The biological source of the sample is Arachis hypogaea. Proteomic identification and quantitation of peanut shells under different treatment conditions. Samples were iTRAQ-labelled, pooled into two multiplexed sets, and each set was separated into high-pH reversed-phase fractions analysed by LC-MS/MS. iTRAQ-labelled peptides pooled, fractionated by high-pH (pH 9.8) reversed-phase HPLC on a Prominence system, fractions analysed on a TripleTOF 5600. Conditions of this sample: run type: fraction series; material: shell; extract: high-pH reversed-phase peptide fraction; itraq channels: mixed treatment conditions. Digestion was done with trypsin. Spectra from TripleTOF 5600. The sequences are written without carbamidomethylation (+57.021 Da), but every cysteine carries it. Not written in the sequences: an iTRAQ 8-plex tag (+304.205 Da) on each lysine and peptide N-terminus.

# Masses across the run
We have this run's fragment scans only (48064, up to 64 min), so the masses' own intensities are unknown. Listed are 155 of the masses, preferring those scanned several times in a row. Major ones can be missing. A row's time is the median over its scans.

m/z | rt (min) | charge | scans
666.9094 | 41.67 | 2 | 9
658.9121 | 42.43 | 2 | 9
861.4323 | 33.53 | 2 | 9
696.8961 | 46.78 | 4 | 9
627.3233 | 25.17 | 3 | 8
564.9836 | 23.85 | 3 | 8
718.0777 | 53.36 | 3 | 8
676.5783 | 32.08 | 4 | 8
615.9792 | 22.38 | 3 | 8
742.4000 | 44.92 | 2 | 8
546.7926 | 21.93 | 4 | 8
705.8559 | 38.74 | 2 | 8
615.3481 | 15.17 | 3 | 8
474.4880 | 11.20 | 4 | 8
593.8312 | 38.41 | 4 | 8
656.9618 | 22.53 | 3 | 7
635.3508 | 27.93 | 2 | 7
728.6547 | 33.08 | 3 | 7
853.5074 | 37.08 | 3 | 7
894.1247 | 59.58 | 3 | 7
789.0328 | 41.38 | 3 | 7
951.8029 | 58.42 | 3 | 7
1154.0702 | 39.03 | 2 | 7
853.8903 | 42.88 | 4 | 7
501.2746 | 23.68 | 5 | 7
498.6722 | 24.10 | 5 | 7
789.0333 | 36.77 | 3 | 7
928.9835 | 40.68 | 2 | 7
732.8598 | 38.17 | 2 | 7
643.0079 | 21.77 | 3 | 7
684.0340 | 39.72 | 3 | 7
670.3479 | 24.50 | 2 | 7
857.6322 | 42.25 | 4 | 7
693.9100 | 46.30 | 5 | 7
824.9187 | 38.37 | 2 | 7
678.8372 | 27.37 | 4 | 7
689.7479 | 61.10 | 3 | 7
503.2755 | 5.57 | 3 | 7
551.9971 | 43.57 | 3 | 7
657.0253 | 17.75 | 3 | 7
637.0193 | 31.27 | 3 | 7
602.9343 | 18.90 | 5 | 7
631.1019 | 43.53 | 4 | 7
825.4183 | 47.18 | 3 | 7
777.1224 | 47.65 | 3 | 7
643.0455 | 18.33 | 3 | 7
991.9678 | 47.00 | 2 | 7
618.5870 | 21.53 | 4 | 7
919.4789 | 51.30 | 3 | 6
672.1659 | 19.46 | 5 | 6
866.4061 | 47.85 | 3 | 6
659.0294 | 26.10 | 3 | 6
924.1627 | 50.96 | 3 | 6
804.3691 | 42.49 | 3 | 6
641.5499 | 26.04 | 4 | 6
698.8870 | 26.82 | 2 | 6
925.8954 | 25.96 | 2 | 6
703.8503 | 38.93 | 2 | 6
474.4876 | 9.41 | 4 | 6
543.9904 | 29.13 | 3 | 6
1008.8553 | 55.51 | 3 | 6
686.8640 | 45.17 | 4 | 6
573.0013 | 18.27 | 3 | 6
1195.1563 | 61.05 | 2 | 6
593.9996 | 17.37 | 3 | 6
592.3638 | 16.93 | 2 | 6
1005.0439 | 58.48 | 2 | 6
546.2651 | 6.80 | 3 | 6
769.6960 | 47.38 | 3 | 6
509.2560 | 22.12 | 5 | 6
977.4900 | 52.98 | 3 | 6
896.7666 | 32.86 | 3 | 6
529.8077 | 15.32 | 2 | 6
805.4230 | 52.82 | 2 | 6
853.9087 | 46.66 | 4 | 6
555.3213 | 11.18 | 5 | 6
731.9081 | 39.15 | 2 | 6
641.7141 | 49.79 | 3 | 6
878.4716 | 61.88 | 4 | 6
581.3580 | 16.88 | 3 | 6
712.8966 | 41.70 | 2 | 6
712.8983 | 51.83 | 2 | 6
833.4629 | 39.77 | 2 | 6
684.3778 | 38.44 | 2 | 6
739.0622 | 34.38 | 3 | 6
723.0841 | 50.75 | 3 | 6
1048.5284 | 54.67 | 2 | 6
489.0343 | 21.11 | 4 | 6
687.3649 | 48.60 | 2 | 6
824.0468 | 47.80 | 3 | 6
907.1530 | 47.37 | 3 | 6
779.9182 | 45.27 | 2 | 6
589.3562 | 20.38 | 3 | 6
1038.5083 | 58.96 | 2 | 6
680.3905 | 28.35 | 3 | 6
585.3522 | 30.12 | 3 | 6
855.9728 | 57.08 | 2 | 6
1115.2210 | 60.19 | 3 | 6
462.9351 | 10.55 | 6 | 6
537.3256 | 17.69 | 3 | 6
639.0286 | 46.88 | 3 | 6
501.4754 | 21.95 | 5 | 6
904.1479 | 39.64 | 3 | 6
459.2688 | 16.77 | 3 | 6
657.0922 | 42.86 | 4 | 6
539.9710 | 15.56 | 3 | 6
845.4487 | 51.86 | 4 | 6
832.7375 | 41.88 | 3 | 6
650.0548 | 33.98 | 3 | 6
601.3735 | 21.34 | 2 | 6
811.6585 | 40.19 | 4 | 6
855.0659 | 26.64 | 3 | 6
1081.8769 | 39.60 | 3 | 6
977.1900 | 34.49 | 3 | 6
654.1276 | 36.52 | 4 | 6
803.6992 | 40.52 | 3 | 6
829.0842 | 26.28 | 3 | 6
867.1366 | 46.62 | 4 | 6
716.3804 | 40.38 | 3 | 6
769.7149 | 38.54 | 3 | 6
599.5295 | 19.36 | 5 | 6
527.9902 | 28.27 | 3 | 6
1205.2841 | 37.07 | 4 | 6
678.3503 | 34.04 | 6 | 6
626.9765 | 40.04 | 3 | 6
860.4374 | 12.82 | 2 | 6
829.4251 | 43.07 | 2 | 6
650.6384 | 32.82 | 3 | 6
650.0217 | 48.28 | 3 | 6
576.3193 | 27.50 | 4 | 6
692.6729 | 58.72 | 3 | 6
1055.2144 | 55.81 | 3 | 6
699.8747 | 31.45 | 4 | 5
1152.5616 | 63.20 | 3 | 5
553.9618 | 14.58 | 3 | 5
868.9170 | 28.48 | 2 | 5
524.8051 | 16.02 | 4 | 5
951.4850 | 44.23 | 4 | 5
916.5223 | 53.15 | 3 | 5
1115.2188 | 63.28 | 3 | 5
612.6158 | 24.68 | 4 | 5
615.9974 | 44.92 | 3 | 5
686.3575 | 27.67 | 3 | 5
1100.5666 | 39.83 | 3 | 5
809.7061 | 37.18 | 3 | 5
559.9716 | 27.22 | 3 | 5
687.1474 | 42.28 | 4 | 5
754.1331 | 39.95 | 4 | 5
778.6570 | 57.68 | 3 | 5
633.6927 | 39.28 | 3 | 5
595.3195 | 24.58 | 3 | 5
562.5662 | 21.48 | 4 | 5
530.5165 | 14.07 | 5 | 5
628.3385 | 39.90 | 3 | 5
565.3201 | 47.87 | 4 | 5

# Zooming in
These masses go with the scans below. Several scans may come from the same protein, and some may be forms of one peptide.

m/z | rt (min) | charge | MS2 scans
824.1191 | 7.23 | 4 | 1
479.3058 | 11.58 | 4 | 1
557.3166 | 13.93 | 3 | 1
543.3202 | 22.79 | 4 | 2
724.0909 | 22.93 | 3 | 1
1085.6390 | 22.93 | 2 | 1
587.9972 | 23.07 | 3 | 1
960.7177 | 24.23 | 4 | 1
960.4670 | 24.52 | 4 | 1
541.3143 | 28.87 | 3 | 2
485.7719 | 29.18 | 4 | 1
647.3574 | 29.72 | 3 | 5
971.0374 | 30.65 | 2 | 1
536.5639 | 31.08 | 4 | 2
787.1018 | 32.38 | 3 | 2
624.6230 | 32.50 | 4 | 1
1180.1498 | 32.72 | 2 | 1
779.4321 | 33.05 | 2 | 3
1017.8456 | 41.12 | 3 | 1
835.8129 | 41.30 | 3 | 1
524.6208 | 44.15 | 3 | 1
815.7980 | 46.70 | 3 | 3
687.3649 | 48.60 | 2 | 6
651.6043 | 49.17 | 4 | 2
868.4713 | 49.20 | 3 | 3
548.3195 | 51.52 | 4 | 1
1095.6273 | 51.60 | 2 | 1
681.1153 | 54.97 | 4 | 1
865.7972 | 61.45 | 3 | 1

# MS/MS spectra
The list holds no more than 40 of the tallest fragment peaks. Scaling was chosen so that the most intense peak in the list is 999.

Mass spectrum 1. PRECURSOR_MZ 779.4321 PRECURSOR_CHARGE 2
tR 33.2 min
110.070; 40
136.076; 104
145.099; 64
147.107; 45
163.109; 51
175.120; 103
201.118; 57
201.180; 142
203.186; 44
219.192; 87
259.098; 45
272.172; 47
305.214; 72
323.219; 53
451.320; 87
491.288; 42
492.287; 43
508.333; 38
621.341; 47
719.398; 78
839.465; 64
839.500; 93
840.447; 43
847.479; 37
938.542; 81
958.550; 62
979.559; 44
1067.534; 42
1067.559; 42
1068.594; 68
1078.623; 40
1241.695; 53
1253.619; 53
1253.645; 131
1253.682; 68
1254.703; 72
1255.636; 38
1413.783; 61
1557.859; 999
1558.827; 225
Proposed peptide: WEVPEEVIPR (confidence 90%)
Labelled peaks: 175.12 -> y1+, 272.17 -> y2+, 305.21 -> tag ion, 491.29 -> b1+, 719.40 -> b3+, 839.47 -> y7+, 938.54 -> y8+, 1067.56 -> y9+, 1557.86 -> precursor+

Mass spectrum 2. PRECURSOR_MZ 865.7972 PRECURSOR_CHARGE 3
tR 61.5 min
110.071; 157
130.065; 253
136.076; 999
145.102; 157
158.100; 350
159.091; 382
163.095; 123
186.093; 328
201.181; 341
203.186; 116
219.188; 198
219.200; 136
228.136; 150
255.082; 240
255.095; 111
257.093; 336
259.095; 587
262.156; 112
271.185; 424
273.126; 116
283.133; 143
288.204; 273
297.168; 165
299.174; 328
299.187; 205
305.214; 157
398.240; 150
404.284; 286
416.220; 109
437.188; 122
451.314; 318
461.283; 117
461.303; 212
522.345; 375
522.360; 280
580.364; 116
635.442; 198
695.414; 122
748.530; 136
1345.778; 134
Proposed peptide: not identified

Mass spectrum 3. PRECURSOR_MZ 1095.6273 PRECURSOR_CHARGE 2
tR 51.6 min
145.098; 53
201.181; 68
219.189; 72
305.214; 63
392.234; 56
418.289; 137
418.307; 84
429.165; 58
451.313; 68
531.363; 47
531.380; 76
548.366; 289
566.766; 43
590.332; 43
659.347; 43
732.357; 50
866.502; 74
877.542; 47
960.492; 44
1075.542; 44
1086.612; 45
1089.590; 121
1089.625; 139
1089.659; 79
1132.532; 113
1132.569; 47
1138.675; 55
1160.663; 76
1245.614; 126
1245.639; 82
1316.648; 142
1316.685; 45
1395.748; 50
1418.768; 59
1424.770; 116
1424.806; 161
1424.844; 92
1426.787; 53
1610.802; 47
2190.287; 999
Proposed peptide: LITYGTVMGGLLSEK (confidence 60%); else something unlisted (confidence 40%)
Labelled peaks: 305.21 -> tag ion, 418.29 -> b1+, 451.31 -> y1+, 531.38 -> b2+, 1086.61 -> precursor-H2O++

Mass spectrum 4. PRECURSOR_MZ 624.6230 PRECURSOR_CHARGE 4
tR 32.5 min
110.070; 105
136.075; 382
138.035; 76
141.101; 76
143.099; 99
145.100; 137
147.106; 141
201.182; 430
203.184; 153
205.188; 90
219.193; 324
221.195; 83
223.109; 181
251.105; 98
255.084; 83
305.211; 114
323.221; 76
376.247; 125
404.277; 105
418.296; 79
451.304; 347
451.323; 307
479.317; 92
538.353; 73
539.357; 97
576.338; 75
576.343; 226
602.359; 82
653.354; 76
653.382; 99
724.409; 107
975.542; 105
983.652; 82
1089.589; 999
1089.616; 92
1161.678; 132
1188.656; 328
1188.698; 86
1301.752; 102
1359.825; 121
Proposed peptide: KFVQTFFLAPQEK (confidence 90%)
Labelled peaks: 305.21 -> tag ion, 451.32 -> y1+, 983.65 -> b3+, 1359.83 -> b6+

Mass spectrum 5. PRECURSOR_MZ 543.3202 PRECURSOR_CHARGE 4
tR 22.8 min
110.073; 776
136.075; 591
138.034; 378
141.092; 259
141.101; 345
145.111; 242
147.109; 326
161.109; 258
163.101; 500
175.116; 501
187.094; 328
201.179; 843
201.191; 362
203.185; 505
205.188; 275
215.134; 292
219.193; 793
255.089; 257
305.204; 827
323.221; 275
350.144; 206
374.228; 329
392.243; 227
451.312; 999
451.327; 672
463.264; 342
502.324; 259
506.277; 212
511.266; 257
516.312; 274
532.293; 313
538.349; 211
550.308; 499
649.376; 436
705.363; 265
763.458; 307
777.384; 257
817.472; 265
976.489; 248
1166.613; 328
Proposed peptide: STGPVAPDHLIEVVK (confidence 90%)
Labelled peaks: 110.07 -> imm(H), 350.14 -> PDH internal, 392.24 -> b1+, 451.31 -> y1+, 532.29 -> b3-H2O+, 550.31 -> b3+, 817.47 -> b6+, 1166.61 -> b9+

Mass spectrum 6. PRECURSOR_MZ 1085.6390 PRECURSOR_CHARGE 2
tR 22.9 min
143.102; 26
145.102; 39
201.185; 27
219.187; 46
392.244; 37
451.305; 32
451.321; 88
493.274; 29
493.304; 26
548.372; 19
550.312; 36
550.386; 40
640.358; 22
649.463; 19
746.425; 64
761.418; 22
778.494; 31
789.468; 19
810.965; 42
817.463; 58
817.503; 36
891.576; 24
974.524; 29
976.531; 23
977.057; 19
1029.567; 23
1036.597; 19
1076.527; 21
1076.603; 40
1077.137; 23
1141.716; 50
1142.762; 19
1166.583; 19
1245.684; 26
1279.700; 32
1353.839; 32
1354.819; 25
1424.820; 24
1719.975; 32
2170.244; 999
The same neutral mass as scan 5, in a different charge state and at about the same time. The peaks in common include scan 5's b1+, b3+, b6+ and y1+.
Proposed peptide: STGPVAPDHLIEVVK (confidence 99%)
Labelled peaks: 392.24 -> b1+, 451.32 -> y1+, 493.27 -> HLIE internal, 550.31 -> b3+, 550.39 -> y2+, 640.36 -> b10++, 649.46 -> y3+, 746.43 -> b5+, 761.42 -> b12++, 778.49 -> y4+, 817.46 -> b6+, 891.58 -> y5+, 1029.57 -> b8+, 1077.14 -> precursor-NH3++, 1141.72 -> y7+, 1279.70 -> b10+, 1424.82 -> y10+, 1719.98 -> b14+

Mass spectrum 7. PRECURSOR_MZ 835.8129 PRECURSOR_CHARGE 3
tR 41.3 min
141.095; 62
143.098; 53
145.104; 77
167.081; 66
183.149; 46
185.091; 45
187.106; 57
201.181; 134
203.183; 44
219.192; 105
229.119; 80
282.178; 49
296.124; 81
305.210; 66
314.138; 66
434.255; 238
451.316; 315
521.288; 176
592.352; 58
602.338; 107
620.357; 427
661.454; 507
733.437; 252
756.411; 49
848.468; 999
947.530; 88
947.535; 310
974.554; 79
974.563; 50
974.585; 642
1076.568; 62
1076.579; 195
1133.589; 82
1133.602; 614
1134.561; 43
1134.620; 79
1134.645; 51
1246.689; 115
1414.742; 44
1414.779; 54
Proposed peptide: ESVIDVEGLVSVPSEPIK (confidence 99%)
Labelled peaks: 167.08 -> PS-H2O internal, 185.09 -> PS internal, 187.11 -> SV internal, 229.12 -> ID internal, 296.12 -> PSE-H2O internal, 314.14 -> PSE internal, 434.26 -> b1+, 451.32 -> y1+, 521.29 -> b2+, 620.36 -> b3+, 661.45 -> y3+, 733.44 -> b4+, 848.47 -> b5+, 947.54 -> b6+, 974.59 -> y6+, 1076.58 -> b7+, 1133.60 -> b8+, 1246.69 -> b9+, 1414.78 -> b11-H2O+

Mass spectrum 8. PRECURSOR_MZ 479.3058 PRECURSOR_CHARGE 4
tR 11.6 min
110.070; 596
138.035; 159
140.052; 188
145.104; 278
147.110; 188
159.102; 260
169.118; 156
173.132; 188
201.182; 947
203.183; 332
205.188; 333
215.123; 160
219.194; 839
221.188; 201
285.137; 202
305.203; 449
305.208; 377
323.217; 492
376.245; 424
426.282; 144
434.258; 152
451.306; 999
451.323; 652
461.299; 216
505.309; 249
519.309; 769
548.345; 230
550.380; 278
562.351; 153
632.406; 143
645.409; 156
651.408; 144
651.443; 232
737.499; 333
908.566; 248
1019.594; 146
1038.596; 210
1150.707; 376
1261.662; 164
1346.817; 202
Proposed peptide: KNGEILTVK (confidence 99%)
Labelled peaks: 426.28 -> b2++, 451.32 -> y1+, 519.31 -> b4++, 550.38 -> y2+, 632.41 -> b6++, 651.44 -> y3+, 737.50 -> b1+, 908.57 -> b3+, 1019.59 -> b4-H2O+, 1150.71 -> b5+, 1346.82 -> b7-H2O+

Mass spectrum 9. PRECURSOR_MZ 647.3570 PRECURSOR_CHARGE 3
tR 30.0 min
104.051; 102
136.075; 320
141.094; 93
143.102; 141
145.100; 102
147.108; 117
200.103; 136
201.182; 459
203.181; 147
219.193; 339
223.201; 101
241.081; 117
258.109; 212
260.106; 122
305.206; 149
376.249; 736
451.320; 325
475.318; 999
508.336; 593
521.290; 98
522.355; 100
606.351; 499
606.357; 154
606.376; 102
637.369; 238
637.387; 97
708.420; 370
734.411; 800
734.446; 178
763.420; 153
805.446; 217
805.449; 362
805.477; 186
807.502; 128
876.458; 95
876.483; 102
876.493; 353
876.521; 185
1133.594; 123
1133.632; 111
Proposed peptide: AVMQAAQEVAEGK (confidence 99%)
Labelled peaks: 104.05 -> imm(M), 200.10 -> QA internal, 258.11 -> QE internal, 260.11 -> MQ internal, 376.25 -> b1+, 451.32 -> y1+, 475.32 -> b2+, 508.34 -> y2+, 606.36 -> b3+, 637.39 -> y3+, 708.42 -> y4+, 734.41 -> b4+, 805.45 -> b5+, 807.50 -> y5+, 876.49 -> b6+, 1133.59 -> b8+

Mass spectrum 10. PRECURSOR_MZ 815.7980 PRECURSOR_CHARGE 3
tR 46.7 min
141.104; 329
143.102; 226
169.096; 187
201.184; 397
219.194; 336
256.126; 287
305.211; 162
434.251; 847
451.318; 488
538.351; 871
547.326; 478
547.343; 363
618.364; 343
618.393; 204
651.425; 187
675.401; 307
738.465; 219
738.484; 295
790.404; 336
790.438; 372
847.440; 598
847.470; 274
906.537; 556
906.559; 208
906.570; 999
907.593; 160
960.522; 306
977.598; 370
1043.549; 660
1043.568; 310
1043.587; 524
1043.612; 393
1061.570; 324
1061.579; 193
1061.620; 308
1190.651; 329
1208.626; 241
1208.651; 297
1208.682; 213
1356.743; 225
Proposed peptide: EIAGDGLTFFIAPASISK (confidence 99%)
Labelled peaks: 141.10 -> AP-CO internal, 169.10 -> AP internal, 305.21 -> tag ion, 434.25 -> b1+, 451.32 -> y1+, 538.35 -> y2+, 547.34 -> b2+, 618.36 -> b3+, 651.43 -> y3+, 675.40 -> b4+, 738.47 -> y4+, 790.44 -> b5+, 847.44 -> b6+, 906.56 -> y6+, 960.52 -> b7+, 977.60 -> y7+, 1043.57 -> b8-H2O+, 1061.58 -> b8+, 1190.65 -> b9-H2O+, 1208.65 -> b9+

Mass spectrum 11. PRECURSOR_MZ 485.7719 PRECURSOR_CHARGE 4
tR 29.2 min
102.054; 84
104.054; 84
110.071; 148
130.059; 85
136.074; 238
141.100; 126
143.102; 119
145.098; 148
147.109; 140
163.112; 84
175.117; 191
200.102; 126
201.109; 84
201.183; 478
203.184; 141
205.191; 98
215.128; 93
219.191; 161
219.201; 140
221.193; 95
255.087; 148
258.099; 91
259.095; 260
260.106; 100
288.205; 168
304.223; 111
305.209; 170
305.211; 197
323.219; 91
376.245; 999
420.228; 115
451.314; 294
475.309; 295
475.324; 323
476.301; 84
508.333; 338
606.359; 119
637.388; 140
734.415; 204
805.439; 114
The same neutral mass as scan 9, in a different charge state. Shared peaks include that scan's b1+, b2+, b3+, b4+, b5+, y1+, y2+ and y3+.
Proposed peptide: AVMQAAQEVAEGK (confidence 99%)
Labelled peaks: 102.05 -> imm(E), 104.05 -> imm(M), 305.21 -> tag ion, 376.25 -> b1+, 451.31 -> y1+, 475.32 -> b2+, 508.33 -> y2+, 606.36 -> b3+, 637.39 -> y3+, 734.42 -> b4+, 805.44 -> b5+

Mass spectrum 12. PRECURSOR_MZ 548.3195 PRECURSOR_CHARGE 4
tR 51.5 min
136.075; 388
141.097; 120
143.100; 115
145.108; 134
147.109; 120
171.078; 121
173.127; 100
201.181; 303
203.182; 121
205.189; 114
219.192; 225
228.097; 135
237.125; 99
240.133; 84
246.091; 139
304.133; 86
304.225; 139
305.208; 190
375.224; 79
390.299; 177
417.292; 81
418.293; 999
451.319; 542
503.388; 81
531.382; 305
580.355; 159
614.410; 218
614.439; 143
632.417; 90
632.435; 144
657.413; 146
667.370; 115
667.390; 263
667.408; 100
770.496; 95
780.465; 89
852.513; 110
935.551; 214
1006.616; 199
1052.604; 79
Proposed peptide: LITYGTVMGGLLSEK (confidence 99%)
Labelled peaks: 136.08 -> imm(Y), 246.09 -> MGG internal, 390.30 -> a1+, 418.29 -> b1+, 451.32 -> y1+, 503.39 -> a2+, 531.38 -> b2+, 580.36 -> y2+, 614.41 -> b3-H2O+, 632.44 -> b3+, 667.39 -> y3+, 780.47 -> y4+, 852.51 -> b5+, 935.55 -> b6-H2O+

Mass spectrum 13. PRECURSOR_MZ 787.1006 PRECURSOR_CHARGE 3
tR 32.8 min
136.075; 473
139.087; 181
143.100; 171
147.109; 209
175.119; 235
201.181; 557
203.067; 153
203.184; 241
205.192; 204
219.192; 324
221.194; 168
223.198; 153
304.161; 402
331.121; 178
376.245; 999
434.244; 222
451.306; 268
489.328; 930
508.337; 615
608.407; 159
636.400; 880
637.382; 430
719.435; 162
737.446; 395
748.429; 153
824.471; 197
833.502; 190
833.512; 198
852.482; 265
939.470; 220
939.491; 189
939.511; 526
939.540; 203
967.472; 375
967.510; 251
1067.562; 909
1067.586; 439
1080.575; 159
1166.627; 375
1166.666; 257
Proposed peptide: ALFTSDQVLLDSQEGK (confidence 99%)
Labelled peaks: 203.07 -> SD internal, 331.12 -> SDQ internal, 376.25 -> b1+, 489.33 -> b2+, 508.34 -> y2+, 608.41 -> a3+, 636.40 -> b3+, 637.38 -> y3+, 719.44 -> b4-H2O+, 737.45 -> b4+, 748.43 -> y4-NH3+, 824.47 -> b5+, 852.48 -> y5+, 939.51 -> b6+, 967.51 -> y6+, 1067.56 -> b7+, 1080.58 -> y7+, 1166.63 -> b8+

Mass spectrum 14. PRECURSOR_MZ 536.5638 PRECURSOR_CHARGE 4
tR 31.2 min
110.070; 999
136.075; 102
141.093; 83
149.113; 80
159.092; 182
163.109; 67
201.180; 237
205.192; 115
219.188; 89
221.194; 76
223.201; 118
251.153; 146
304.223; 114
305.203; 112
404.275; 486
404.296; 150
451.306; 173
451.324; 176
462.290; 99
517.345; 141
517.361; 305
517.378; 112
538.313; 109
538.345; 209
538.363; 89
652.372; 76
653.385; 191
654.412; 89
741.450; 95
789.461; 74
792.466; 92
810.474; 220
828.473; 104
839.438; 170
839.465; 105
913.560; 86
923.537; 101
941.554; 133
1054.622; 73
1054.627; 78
Proposed peptide: VIHSSLIHLWN[Deamidated]SK (confidence 95%)
Labelled peaks: 110.07 -> imm(H), 159.09 -> imm(W), 404.28 -> b1+, 451.32 -> y1+, 462.29 -> b6-H2O++, 517.36 -> b2+, 538.35 -> y2+, 653.39 -> y3+, 654.41 -> b3+, 741.45 -> b4+, 810.47 -> b5-H2O+, 828.47 -> b5+, 839.47 -> y4+, 923.54 -> b6-H2O+, 941.55 -> b6+, 1054.63 -> b7+

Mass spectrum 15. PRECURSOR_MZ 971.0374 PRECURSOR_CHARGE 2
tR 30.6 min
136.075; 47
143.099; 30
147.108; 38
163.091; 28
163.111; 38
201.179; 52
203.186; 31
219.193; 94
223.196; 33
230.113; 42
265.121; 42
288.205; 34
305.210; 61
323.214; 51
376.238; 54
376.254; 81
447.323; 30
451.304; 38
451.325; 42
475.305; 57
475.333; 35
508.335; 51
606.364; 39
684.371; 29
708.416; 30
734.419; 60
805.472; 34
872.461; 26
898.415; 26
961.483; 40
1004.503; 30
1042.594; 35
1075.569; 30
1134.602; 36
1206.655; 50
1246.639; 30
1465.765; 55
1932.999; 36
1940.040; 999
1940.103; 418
Proposed peptide: AVMQAAQEVAEGK via the M+1 peak (confidence 85%); else something unlisted (confidence 15%)
Labelled peaks: 376.25 -> b1+, 447.32 -> a2+, 451.33 -> y1+, 508.34 -> y2+, 606.36 -> b3+, 708.42 -> y4+, 734.42 -> b4+, 1206.66 -> y9+, 1465.77 -> y11+

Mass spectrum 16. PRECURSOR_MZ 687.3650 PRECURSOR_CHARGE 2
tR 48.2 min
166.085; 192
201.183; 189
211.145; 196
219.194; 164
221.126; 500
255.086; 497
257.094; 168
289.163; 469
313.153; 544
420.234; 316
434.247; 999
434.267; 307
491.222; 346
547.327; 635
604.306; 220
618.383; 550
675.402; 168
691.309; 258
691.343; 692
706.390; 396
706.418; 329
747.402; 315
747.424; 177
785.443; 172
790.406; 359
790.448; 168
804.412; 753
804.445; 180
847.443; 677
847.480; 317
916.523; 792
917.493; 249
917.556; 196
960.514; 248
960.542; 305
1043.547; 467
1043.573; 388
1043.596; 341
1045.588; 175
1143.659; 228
Compared with scan 10, this peptide measures about 1071.66 Da lighter. Shared peaks include that scan's b1+, b4+, b6+ and b7+.
Proposed peptide: EIAGDGLTFF (confidence 99%)
Labelled peaks: 166.09 -> y1+, 313.15 -> y2+, 434.25 -> b1+, 618.38 -> b3+, 675.40 -> b4+, 847.44 -> b6+, 960.54 -> b7+, 1043.57 -> b8-H2O+

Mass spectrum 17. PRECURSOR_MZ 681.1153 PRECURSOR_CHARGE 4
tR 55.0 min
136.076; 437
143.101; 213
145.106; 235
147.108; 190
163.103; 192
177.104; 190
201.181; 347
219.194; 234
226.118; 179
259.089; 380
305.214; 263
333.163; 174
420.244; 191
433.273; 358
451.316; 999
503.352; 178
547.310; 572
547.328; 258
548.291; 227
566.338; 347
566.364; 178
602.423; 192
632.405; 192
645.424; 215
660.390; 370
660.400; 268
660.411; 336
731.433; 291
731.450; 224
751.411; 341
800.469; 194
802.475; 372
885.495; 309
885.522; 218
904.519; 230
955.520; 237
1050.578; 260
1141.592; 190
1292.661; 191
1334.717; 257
Proposed peptide: QNLAATFVNAFVN[Deamidated]AGFGQDK (confidence 60%); else QNLAATFVNAFVNAGFGQDK via the M+1 peak (confidence 15%); else QNLAATFVN[Deamidated]AFVNAGFGQDK (confidence 15%)
Labelled peaks, assuming the first: 305.21 -> tag ion, 433.27 -> b1+, 451.32 -> y1+, 547.31 -> b2+, 566.34 -> y2+, 632.41 -> a3+, 660.40 -> b3+, 731.43 -> b4+, 751.41 -> y4+, 802.48 -> b5+, 885.52 -> b6-H2O+, 955.52 -> y6+, 1050.58 -> b7+, 1141.59 -> y8+, 1334.72 -> b10+

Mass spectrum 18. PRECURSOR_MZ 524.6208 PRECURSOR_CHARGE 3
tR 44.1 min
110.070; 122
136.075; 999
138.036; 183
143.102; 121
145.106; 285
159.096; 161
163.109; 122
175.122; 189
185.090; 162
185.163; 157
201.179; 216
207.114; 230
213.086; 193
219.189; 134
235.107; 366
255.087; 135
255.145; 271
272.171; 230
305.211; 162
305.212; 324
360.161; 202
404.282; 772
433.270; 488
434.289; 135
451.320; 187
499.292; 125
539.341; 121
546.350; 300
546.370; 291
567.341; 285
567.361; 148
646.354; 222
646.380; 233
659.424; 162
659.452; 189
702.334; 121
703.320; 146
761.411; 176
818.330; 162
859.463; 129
Proposed peptide: VYFPDFLNPR (confidence 99%)
Labelled peaks: 136.08 -> imm(Y), 175.12 -> y1+, 255.15 -> y2-NH3+, 272.17 -> y2+, 305.21 -> tag ion, 404.28 -> b1+, 499.29 -> y4+, 539.34 -> a2+, 567.34 -> b2+, 646.38 -> y5+

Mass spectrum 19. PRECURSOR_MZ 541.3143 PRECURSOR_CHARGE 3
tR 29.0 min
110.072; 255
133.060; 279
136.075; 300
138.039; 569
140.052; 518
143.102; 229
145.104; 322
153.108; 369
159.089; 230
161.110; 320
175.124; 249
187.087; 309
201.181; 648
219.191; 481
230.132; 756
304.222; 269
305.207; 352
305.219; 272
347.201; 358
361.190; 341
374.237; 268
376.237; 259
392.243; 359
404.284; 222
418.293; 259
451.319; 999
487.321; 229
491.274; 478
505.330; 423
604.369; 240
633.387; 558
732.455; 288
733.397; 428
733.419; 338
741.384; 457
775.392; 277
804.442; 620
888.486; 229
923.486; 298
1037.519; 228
Proposed peptide: GEITESHLK (confidence 60%); else ISNNMLHGK (confidence 10%); else something unlisted (confidence 30%)
Labelled peaks, assuming the first: 110.07 -> imm(H), 451.32 -> y1+, 491.27 -> b2+, 604.37 -> b3+

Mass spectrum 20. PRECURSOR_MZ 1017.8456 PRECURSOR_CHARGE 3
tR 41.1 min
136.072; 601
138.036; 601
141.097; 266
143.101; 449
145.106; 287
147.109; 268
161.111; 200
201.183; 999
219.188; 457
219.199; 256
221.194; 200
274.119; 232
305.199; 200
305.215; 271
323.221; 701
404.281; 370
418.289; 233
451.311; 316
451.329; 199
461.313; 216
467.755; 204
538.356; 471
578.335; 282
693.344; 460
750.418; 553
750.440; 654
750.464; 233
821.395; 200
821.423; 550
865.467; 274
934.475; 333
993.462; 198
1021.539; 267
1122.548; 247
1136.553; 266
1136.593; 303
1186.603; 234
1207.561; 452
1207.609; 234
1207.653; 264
Proposed peptide: no peptide assigned

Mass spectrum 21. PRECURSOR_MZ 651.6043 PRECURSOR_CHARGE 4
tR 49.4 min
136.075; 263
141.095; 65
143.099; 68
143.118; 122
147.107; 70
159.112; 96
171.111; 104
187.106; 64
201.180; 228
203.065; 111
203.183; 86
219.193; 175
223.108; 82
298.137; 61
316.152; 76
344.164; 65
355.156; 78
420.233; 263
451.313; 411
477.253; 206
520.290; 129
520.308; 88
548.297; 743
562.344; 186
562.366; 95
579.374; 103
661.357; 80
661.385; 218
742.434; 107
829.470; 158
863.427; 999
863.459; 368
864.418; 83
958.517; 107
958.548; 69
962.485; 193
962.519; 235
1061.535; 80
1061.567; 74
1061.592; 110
Proposed peptide: DGALSDVVLGLDSVESYQK (confidence 99%)
Labelled peaks: 136.08 -> imm(Y), 143.12 -> LG-CO internal, 159.11 -> SV-CO internal, 171.11 -> LG internal, 187.11 -> SV internal, 203.07 -> SD internal, 420.23 -> b1+, 451.31 -> y1+, 477.25 -> b2+, 520.29 -> y6-H2O++, 520.31 -> a3+, 548.30 -> b3+, 562.34 -> y2-NH3+, 579.37 -> y2+, 661.39 -> b4+, 742.43 -> y3+, 829.47 -> y4+, 863.43 -> b6+, 958.52 -> y5+, 962.52 -> b7+, 1061.57 -> b8+

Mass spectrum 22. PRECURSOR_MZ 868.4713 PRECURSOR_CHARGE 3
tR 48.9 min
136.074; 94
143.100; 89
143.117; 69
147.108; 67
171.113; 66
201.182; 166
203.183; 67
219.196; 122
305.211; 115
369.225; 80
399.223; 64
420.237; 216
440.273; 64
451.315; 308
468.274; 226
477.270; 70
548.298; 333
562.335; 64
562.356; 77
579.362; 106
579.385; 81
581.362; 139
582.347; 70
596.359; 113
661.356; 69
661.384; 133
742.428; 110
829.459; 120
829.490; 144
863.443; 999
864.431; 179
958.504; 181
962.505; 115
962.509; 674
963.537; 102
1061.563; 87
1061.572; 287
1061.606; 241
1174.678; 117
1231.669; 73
The same neutral mass as scan 21, at another charge. Recurring here: that scan's b6+, b7+, b8+, y1+, y2+, y3+, y4+ and y5+.
Proposed peptide: DGALSDVVLGLDSVESYQK (confidence 99%)
Labelled peaks: 136.07 -> imm(Y), 143.12 -> LG-CO internal, 171.11 -> LG internal, 305.21 -> tag ion, 399.22 -> LGLD internal, 420.24 -> b1+, 451.32 -> y1+, 477.27 -> b2+, 548.30 -> b3+, 562.36 -> y2-NH3+, 579.39 -> y2+, 661.38 -> b4+, 742.43 -> y3+, 829.46 -> y4+, 863.44 -> b6+, 958.50 -> y5+, 962.51 -> b7+, 1061.57 -> b8+, 1174.68 -> b9+, 1231.67 -> b10+

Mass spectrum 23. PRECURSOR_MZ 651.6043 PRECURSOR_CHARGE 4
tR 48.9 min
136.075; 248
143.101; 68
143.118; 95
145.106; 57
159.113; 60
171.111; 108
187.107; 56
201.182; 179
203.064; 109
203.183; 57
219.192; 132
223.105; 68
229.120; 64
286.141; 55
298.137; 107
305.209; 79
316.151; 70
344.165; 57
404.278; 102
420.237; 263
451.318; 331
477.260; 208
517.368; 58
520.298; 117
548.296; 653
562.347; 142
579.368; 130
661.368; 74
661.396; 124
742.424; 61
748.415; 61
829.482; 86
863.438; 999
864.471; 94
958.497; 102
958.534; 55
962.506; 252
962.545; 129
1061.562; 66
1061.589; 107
The same precursor as scan 21 and at about the same time. Shared peaks include that scan's b3+, b6+, b7+, b8+, y1+, y2+, y4+ and y5+.
Proposed peptide: DGALSDVVLGLDSVESYQK (confidence 99%)
Labelled peaks: 136.08 -> imm(Y), 143.12 -> LG-CO internal, 159.11 -> SV-CO internal, 171.11 -> LG internal, 187.11 -> SV internal, 203.06 -> SD internal, 298.14 -> LSD-H2O internal, 305.21 -> tag ion, 316.15 -> LSD internal, 420.24 -> b1+, 451.32 -> y1+, 477.26 -> b2+, 520.30 -> a3+, 548.30 -> b3+, 562.35 -> y2-NH3+, 579.37 -> y2+, 748.42 -> b5+, 829.48 -> y4+, 863.44 -> b6+, 958.50 -> y5+, 962.51 -> b7+, 1061.59 -> b8+

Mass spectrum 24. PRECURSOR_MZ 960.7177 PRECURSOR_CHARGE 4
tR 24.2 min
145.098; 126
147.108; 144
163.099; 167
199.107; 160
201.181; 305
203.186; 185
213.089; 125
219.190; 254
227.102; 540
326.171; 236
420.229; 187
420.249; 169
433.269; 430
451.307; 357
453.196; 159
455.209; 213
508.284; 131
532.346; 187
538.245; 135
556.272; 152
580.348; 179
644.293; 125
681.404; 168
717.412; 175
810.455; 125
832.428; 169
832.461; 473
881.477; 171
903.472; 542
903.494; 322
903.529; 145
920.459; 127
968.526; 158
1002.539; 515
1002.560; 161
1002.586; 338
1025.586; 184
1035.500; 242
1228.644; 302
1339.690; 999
Proposed peptide: QVNADAVPEPEVETLEETNNAEEGSAETEK via the M+2 peak (confidence 55%); else QVNADAVPEPEVETLEETNN[Deamidated]AEEGSAETEK via the M+1 peak (confidence 20%); else QVNADAVPEPEVETLEETN[Deamidated]NAEEGSAETEK via the M+1 peak (confidence 15%)
Labelled peaks, assuming the first: 326.17 -> VPE internal, 433.27 -> b1+, 532.35 -> b2+, 681.40 -> y3+, 717.41 -> b4+, 810.46 -> y4+, 832.46 -> b5+, 881.48 -> y5+, 903.49 -> b6+, 968.53 -> y6+, 1002.56 -> b7+, 1228.64 -> b9+

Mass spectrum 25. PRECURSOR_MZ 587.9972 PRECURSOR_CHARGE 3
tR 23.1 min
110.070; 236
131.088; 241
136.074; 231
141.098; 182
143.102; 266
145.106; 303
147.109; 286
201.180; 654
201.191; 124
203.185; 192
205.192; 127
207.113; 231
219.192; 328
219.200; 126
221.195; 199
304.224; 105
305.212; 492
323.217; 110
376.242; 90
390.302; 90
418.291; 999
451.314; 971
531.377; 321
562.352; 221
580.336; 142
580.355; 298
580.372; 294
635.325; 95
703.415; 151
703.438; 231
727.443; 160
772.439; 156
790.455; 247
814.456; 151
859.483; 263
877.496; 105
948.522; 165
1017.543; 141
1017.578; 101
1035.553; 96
Proposed peptide: LLGDSSASFEK (confidence 99%)
Labelled peaks: 305.21 -> tag ion, 390.30 -> a1+, 418.29 -> b1+, 451.31 -> y1+, 531.38 -> b2+, 562.35 -> y2-H2O+, 580.36 -> y2+, 772.44 -> b5-H2O+, 790.46 -> b5+, 814.46 -> y4+, 859.48 -> b6-H2O+, 877.50 -> b6+, 948.52 -> b7+, 1017.54 -> b8-H2O+, 1035.55 -> b8+

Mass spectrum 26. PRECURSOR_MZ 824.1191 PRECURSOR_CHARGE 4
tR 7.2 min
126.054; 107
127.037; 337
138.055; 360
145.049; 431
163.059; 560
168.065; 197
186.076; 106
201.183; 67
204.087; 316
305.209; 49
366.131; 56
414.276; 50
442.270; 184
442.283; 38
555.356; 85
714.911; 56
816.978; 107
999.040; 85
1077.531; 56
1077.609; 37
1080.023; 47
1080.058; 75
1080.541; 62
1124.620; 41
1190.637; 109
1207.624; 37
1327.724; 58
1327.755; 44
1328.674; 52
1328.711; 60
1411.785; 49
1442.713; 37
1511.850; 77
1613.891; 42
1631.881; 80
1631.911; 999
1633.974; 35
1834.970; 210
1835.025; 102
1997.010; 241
Proposed peptide: HIGINVN[Glycan:HexNAc2Hex9]TTR (confidence 90%)
Labelled peaks: 138.06 -> ox HexNAc fragment, 168.07 -> ox HexNAc-2H2O, 186.08 -> ox HexNAc-H2O, 204.09 -> ox HexNAc, 414.28 -> a1+, 442.27 -> b1+, 555.36 -> b2+, 714.91 -> Y0++, 999.04 -> Y3++, 1080.06 -> Y4++, 1631.91 -> Y1+, 1834.97 -> Y2+, 1997.01 -> Y3+

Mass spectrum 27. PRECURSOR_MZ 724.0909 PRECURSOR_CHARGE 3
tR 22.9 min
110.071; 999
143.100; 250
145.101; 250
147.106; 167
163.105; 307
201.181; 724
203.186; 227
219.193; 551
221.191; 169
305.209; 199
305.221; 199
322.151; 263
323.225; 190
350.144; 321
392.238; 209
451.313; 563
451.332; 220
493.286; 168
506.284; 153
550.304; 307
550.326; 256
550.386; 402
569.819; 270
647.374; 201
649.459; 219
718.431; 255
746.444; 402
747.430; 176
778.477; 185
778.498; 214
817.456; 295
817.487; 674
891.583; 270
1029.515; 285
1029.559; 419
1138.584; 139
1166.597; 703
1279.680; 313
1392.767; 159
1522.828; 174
Same neutral mass as scan 5, at another charge and at about the same time. Shared peaks include scan 5's b1+, b3+, b6+, b9+ and y1+.
Proposed peptide: STGPVAPDHLIEVVK (confidence 99%)
Labelled peaks: 110.07 -> imm(H), 350.14 -> PDH internal, 392.24 -> b1+, 451.31 -> y1+, 493.29 -> b2+, 550.30 -> b3+, 550.39 -> y2+, 647.37 -> b4+, 649.46 -> y3+, 718.43 -> precursor-NH3+++, 746.44 -> b5+, 778.50 -> y4+, 817.49 -> b6+, 891.58 -> y5+, 1029.56 -> b8+, 1166.60 -> b9+, 1279.68 -> b10+, 1392.77 -> b11+

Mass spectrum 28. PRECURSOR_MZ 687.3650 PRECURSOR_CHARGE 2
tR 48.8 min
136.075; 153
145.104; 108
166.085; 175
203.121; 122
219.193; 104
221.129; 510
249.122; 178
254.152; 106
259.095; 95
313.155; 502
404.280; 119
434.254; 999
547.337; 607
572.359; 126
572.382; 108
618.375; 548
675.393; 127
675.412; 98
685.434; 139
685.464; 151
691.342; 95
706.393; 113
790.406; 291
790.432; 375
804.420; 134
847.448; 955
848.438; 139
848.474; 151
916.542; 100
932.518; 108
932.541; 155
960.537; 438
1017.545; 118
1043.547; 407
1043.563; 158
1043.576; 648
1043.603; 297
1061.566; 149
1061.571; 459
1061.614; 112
The same precursor as scan 16. Shared peaks include scan 16's b1+, b3+, b4+, b6+, b7+, y1+ and y2+.
Proposed peptide: EIAGDGLTFF (confidence 99%)
Labelled peaks: 166.09 -> y1+, 221.13 -> TF-CO internal, 249.12 -> TF internal, 313.16 -> y2+, 434.25 -> b1+, 547.34 -> b2+, 618.38 -> b3+, 675.39 -> b4+, 790.43 -> b5+, 847.45 -> b6+, 960.54 -> b7+, 1043.56 -> b8-H2O+, 1061.57 -> b8+

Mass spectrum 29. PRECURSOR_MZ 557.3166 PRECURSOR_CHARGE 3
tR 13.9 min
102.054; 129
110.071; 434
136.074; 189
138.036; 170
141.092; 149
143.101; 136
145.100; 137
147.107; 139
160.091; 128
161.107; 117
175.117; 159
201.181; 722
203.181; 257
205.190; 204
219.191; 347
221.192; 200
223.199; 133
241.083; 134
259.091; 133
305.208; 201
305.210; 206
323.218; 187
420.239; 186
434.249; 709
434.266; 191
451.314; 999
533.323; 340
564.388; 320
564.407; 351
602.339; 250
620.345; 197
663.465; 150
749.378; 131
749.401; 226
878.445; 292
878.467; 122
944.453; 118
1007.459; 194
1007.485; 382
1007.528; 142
Proposed peptide: EVSEEEVLK (confidence 99%)
Labelled peaks: 102.05 -> imm(E), 434.25 -> b1+, 451.31 -> y1+, 533.32 -> b2+, 564.41 -> y2+, 602.34 -> b3-H2O+, 620.35 -> b3+, 663.47 -> y3+, 749.40 -> b4+, 878.45 -> b5+, 1007.49 -> b6+

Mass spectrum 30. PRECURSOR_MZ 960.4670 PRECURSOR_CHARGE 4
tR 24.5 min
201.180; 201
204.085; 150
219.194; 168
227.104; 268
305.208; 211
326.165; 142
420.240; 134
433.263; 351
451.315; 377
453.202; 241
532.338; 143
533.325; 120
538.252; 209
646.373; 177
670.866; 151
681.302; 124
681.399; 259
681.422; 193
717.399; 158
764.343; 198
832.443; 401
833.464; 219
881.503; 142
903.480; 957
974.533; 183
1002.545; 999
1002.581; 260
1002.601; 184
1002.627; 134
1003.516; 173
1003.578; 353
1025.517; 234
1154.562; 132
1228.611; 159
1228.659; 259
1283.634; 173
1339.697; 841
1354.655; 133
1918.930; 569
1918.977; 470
Proposed peptide: QVNADAVPEPEVETLEETNNAEEGSAETEK via the M+1 peak (confidence 60%); else QVNADAVPEPEVETLEETNN[Deamidated]AEEGSAETEK (confidence 10%); else QVNADAVPEPEVETLEETN[Deamidated]NAEEGSAETEK (confidence 10%); else something unlisted (confidence 20%)
Labelled peaks, assuming the first: 305.21 -> tag ion, 433.26 -> b1+, 451.32 -> y1+, 532.34 -> b2+, 646.37 -> b3+, 681.30 -> PEPEVE internal, 681.40 -> y3+, 832.44 -> b5+, 881.50 -> y5+, 903.48 -> b6+, 1002.55 -> b7+, 1025.52 -> y7+, 1154.56 -> y8+, 1228.66 -> b9+, 1283.63 -> y9+, 1354.66 -> y10+

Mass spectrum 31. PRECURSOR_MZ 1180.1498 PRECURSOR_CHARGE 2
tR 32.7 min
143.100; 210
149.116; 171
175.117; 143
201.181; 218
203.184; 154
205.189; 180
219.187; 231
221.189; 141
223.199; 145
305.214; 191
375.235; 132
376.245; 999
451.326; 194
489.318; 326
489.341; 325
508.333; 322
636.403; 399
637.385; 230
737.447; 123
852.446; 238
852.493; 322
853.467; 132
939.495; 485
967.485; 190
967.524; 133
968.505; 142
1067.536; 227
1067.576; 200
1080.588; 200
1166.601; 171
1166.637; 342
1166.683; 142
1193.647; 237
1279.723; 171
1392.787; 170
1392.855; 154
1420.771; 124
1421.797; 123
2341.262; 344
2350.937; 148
Same neutral mass as scan 13, in a different charge state and at about the same time. The peaks in common include that scan's b3+, b4+, b6+, b7+, b8+, y2+, y3+ and y7+.
Proposed peptide: ALFTSDQVLLDSQEGK (confidence 99%)
Labelled peaks: 305.21 -> tag ion, 376.25 -> b1+, 451.33 -> y1+, 489.34 -> b2+, 508.33 -> y2+, 636.40 -> b3+, 637.39 -> y3+, 737.45 -> b4+, 939.50 -> b6+, 967.49 -> y6+, 1067.58 -> b7+, 1080.59 -> y7+, 1166.64 -> b8+, 1193.65 -> y8+, 1279.72 -> b9+, 1392.79 -> b10+, 1420.77 -> y10+

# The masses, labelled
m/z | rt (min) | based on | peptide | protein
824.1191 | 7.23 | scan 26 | HIGINVN[Glycan:HexNAc2Hex9]TTR | Agglutinin (A0A444XSM6)
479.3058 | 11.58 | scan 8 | KNGEILTVK | Agglutinin (A0A444XSM6)
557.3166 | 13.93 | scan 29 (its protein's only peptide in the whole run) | EVSEEEVLK | Uncharacterized protein (A0A445BLD8) (rests on one peptide)
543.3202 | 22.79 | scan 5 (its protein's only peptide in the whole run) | STGPVAPDHLIEVVK | Inositol-1-monophosphatase (A0A445A3U1) (rests on one peptide)
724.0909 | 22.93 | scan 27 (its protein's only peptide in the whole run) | STGPVAPDHLIEVVK | Inositol-1-monophosphatase (A0A445A3U1) (rests on one peptide)
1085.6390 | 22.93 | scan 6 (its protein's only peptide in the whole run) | STGPVAPDHLIEVVK | Inositol-1-monophosphatase (A0A445A3U1) (rests on one peptide)
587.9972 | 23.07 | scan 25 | LLGDSSASFEK | fumarate hydratase (A0A445ARD2)
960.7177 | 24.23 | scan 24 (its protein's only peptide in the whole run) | QVNADAVPEPEVETLEETNNAEEGSAETEK via the M+2 peak (uncertain) | Uncharacterized protein (A0A445BLD8) (rests on one peptide)
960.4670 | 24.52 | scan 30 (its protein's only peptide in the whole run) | QVNADAVPEPEVETLEETNNAEEGSAETEK via the M+1 peak (modification uncertain) | Uncharacterized protein (A0A445BLD8) (rests on one peptide)
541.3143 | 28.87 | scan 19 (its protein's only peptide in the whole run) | GEITESHLK (uncertain) | Uncharacterized protein (A0A445CYU7), if the peptide is right (rests on one peptide)
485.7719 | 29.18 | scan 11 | AVMQAAQEVAEGK | fumarate hydratase (A0A445ARD2)
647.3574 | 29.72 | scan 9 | AVMQAAQEVAEGK | fumarate hydratase (A0A445ARD2)
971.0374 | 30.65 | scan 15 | AVMQAAQEVAEGK via the M+1 peak | fumarate hydratase (A0A445ARD2)
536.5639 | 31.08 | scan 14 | VIHSSLIHLWN[Deamidated]SK | Agglutinin (A0A444XSM6)
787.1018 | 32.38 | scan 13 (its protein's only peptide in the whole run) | ALFTSDQVLLDSQEGK | Peroxidase (A0A444WUN0) (rests on one peptide)
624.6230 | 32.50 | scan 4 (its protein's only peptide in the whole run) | KFVQTFFLAPQEK | G3BP-like protein (A0A445CPT4) (rests on one peptide)
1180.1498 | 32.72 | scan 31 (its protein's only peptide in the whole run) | ALFTSDQVLLDSQEGK | Peroxidase (A0A444WUN0) (rests on one peptide)
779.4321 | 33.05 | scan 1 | WEVPEEVIPR | alpha-glucosidase (A0A445DIF6)
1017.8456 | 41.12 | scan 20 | unknown | -
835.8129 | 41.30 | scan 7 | ESVIDVEGLVSVPSEPIK | aspartate--tRNA ligase (A0A445CWQ9)
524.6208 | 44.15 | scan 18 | VYFPDFLNPR | alpha-glucosidase (A0A445DIF6)
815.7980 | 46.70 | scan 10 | EIAGDGLTFFIAPASISK | Agglutinin (A0A444XSM6)
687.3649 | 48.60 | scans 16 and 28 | EIAGDGLTFF | Agglutinin (A0A444XSM6)
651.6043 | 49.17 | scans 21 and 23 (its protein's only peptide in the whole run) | DGALSDVVLGLDSVESYQK | Aldose 1-epimerase (A0A445D1Z9) (rests on one peptide)
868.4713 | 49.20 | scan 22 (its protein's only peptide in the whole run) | DGALSDVVLGLDSVESYQK | Aldose 1-epimerase (A0A445D1Z9) (rests on one peptide)
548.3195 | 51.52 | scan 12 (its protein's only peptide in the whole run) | LITYGTVMGGLLSEK | NADP-dependent oxidoreductase domain-containing protein (A0A445EAM9) (rests on one peptide)
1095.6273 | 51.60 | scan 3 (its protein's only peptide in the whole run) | LITYGTVMGGLLSEK (uncertain) | NADP-dependent oxidoreductase domain-containing protein (A0A445EAM9), if the peptide is right (rests on one peptide)
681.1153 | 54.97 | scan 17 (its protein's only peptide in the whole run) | QNLAATFVNAFVN[Deamidated]AGFGQDK (uncertain) | 26S proteasome non-ATPase regulatory subunit 2 homolog (A0A445E060) (rests on one peptide)
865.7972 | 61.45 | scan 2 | unknown | -

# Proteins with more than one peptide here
- Scans 1 and 18: 2 peptides of alpha-glucosidase (Ahy_A04g020647, A0A445DIF6). These scans cover residues 95-104 and 425-434 of its 893 residues.
- Scans 8, 10, 14, 16, 26 and 28: 5 peptides of Agglutinin (Ahy_B09g099017, A0A444XSM6). These scans cover residues 78-90, 113-130, 182-191 and 201-209 of its 302 residues.
- Scans 9, 11, 15 and 25: 2 peptides of fumarate hydratase (Ahy_B01g053249, A0A445ARD2). These scans cover residues 106-118 and 408-418 of its 497 residues.
- Scans 24, 29 and 30: 2 peptides of Uncharacterized protein (Ahy_A09g045038, A0A445BLD8). These scans cover residues 335-343 and 410-439 of its 759 residues.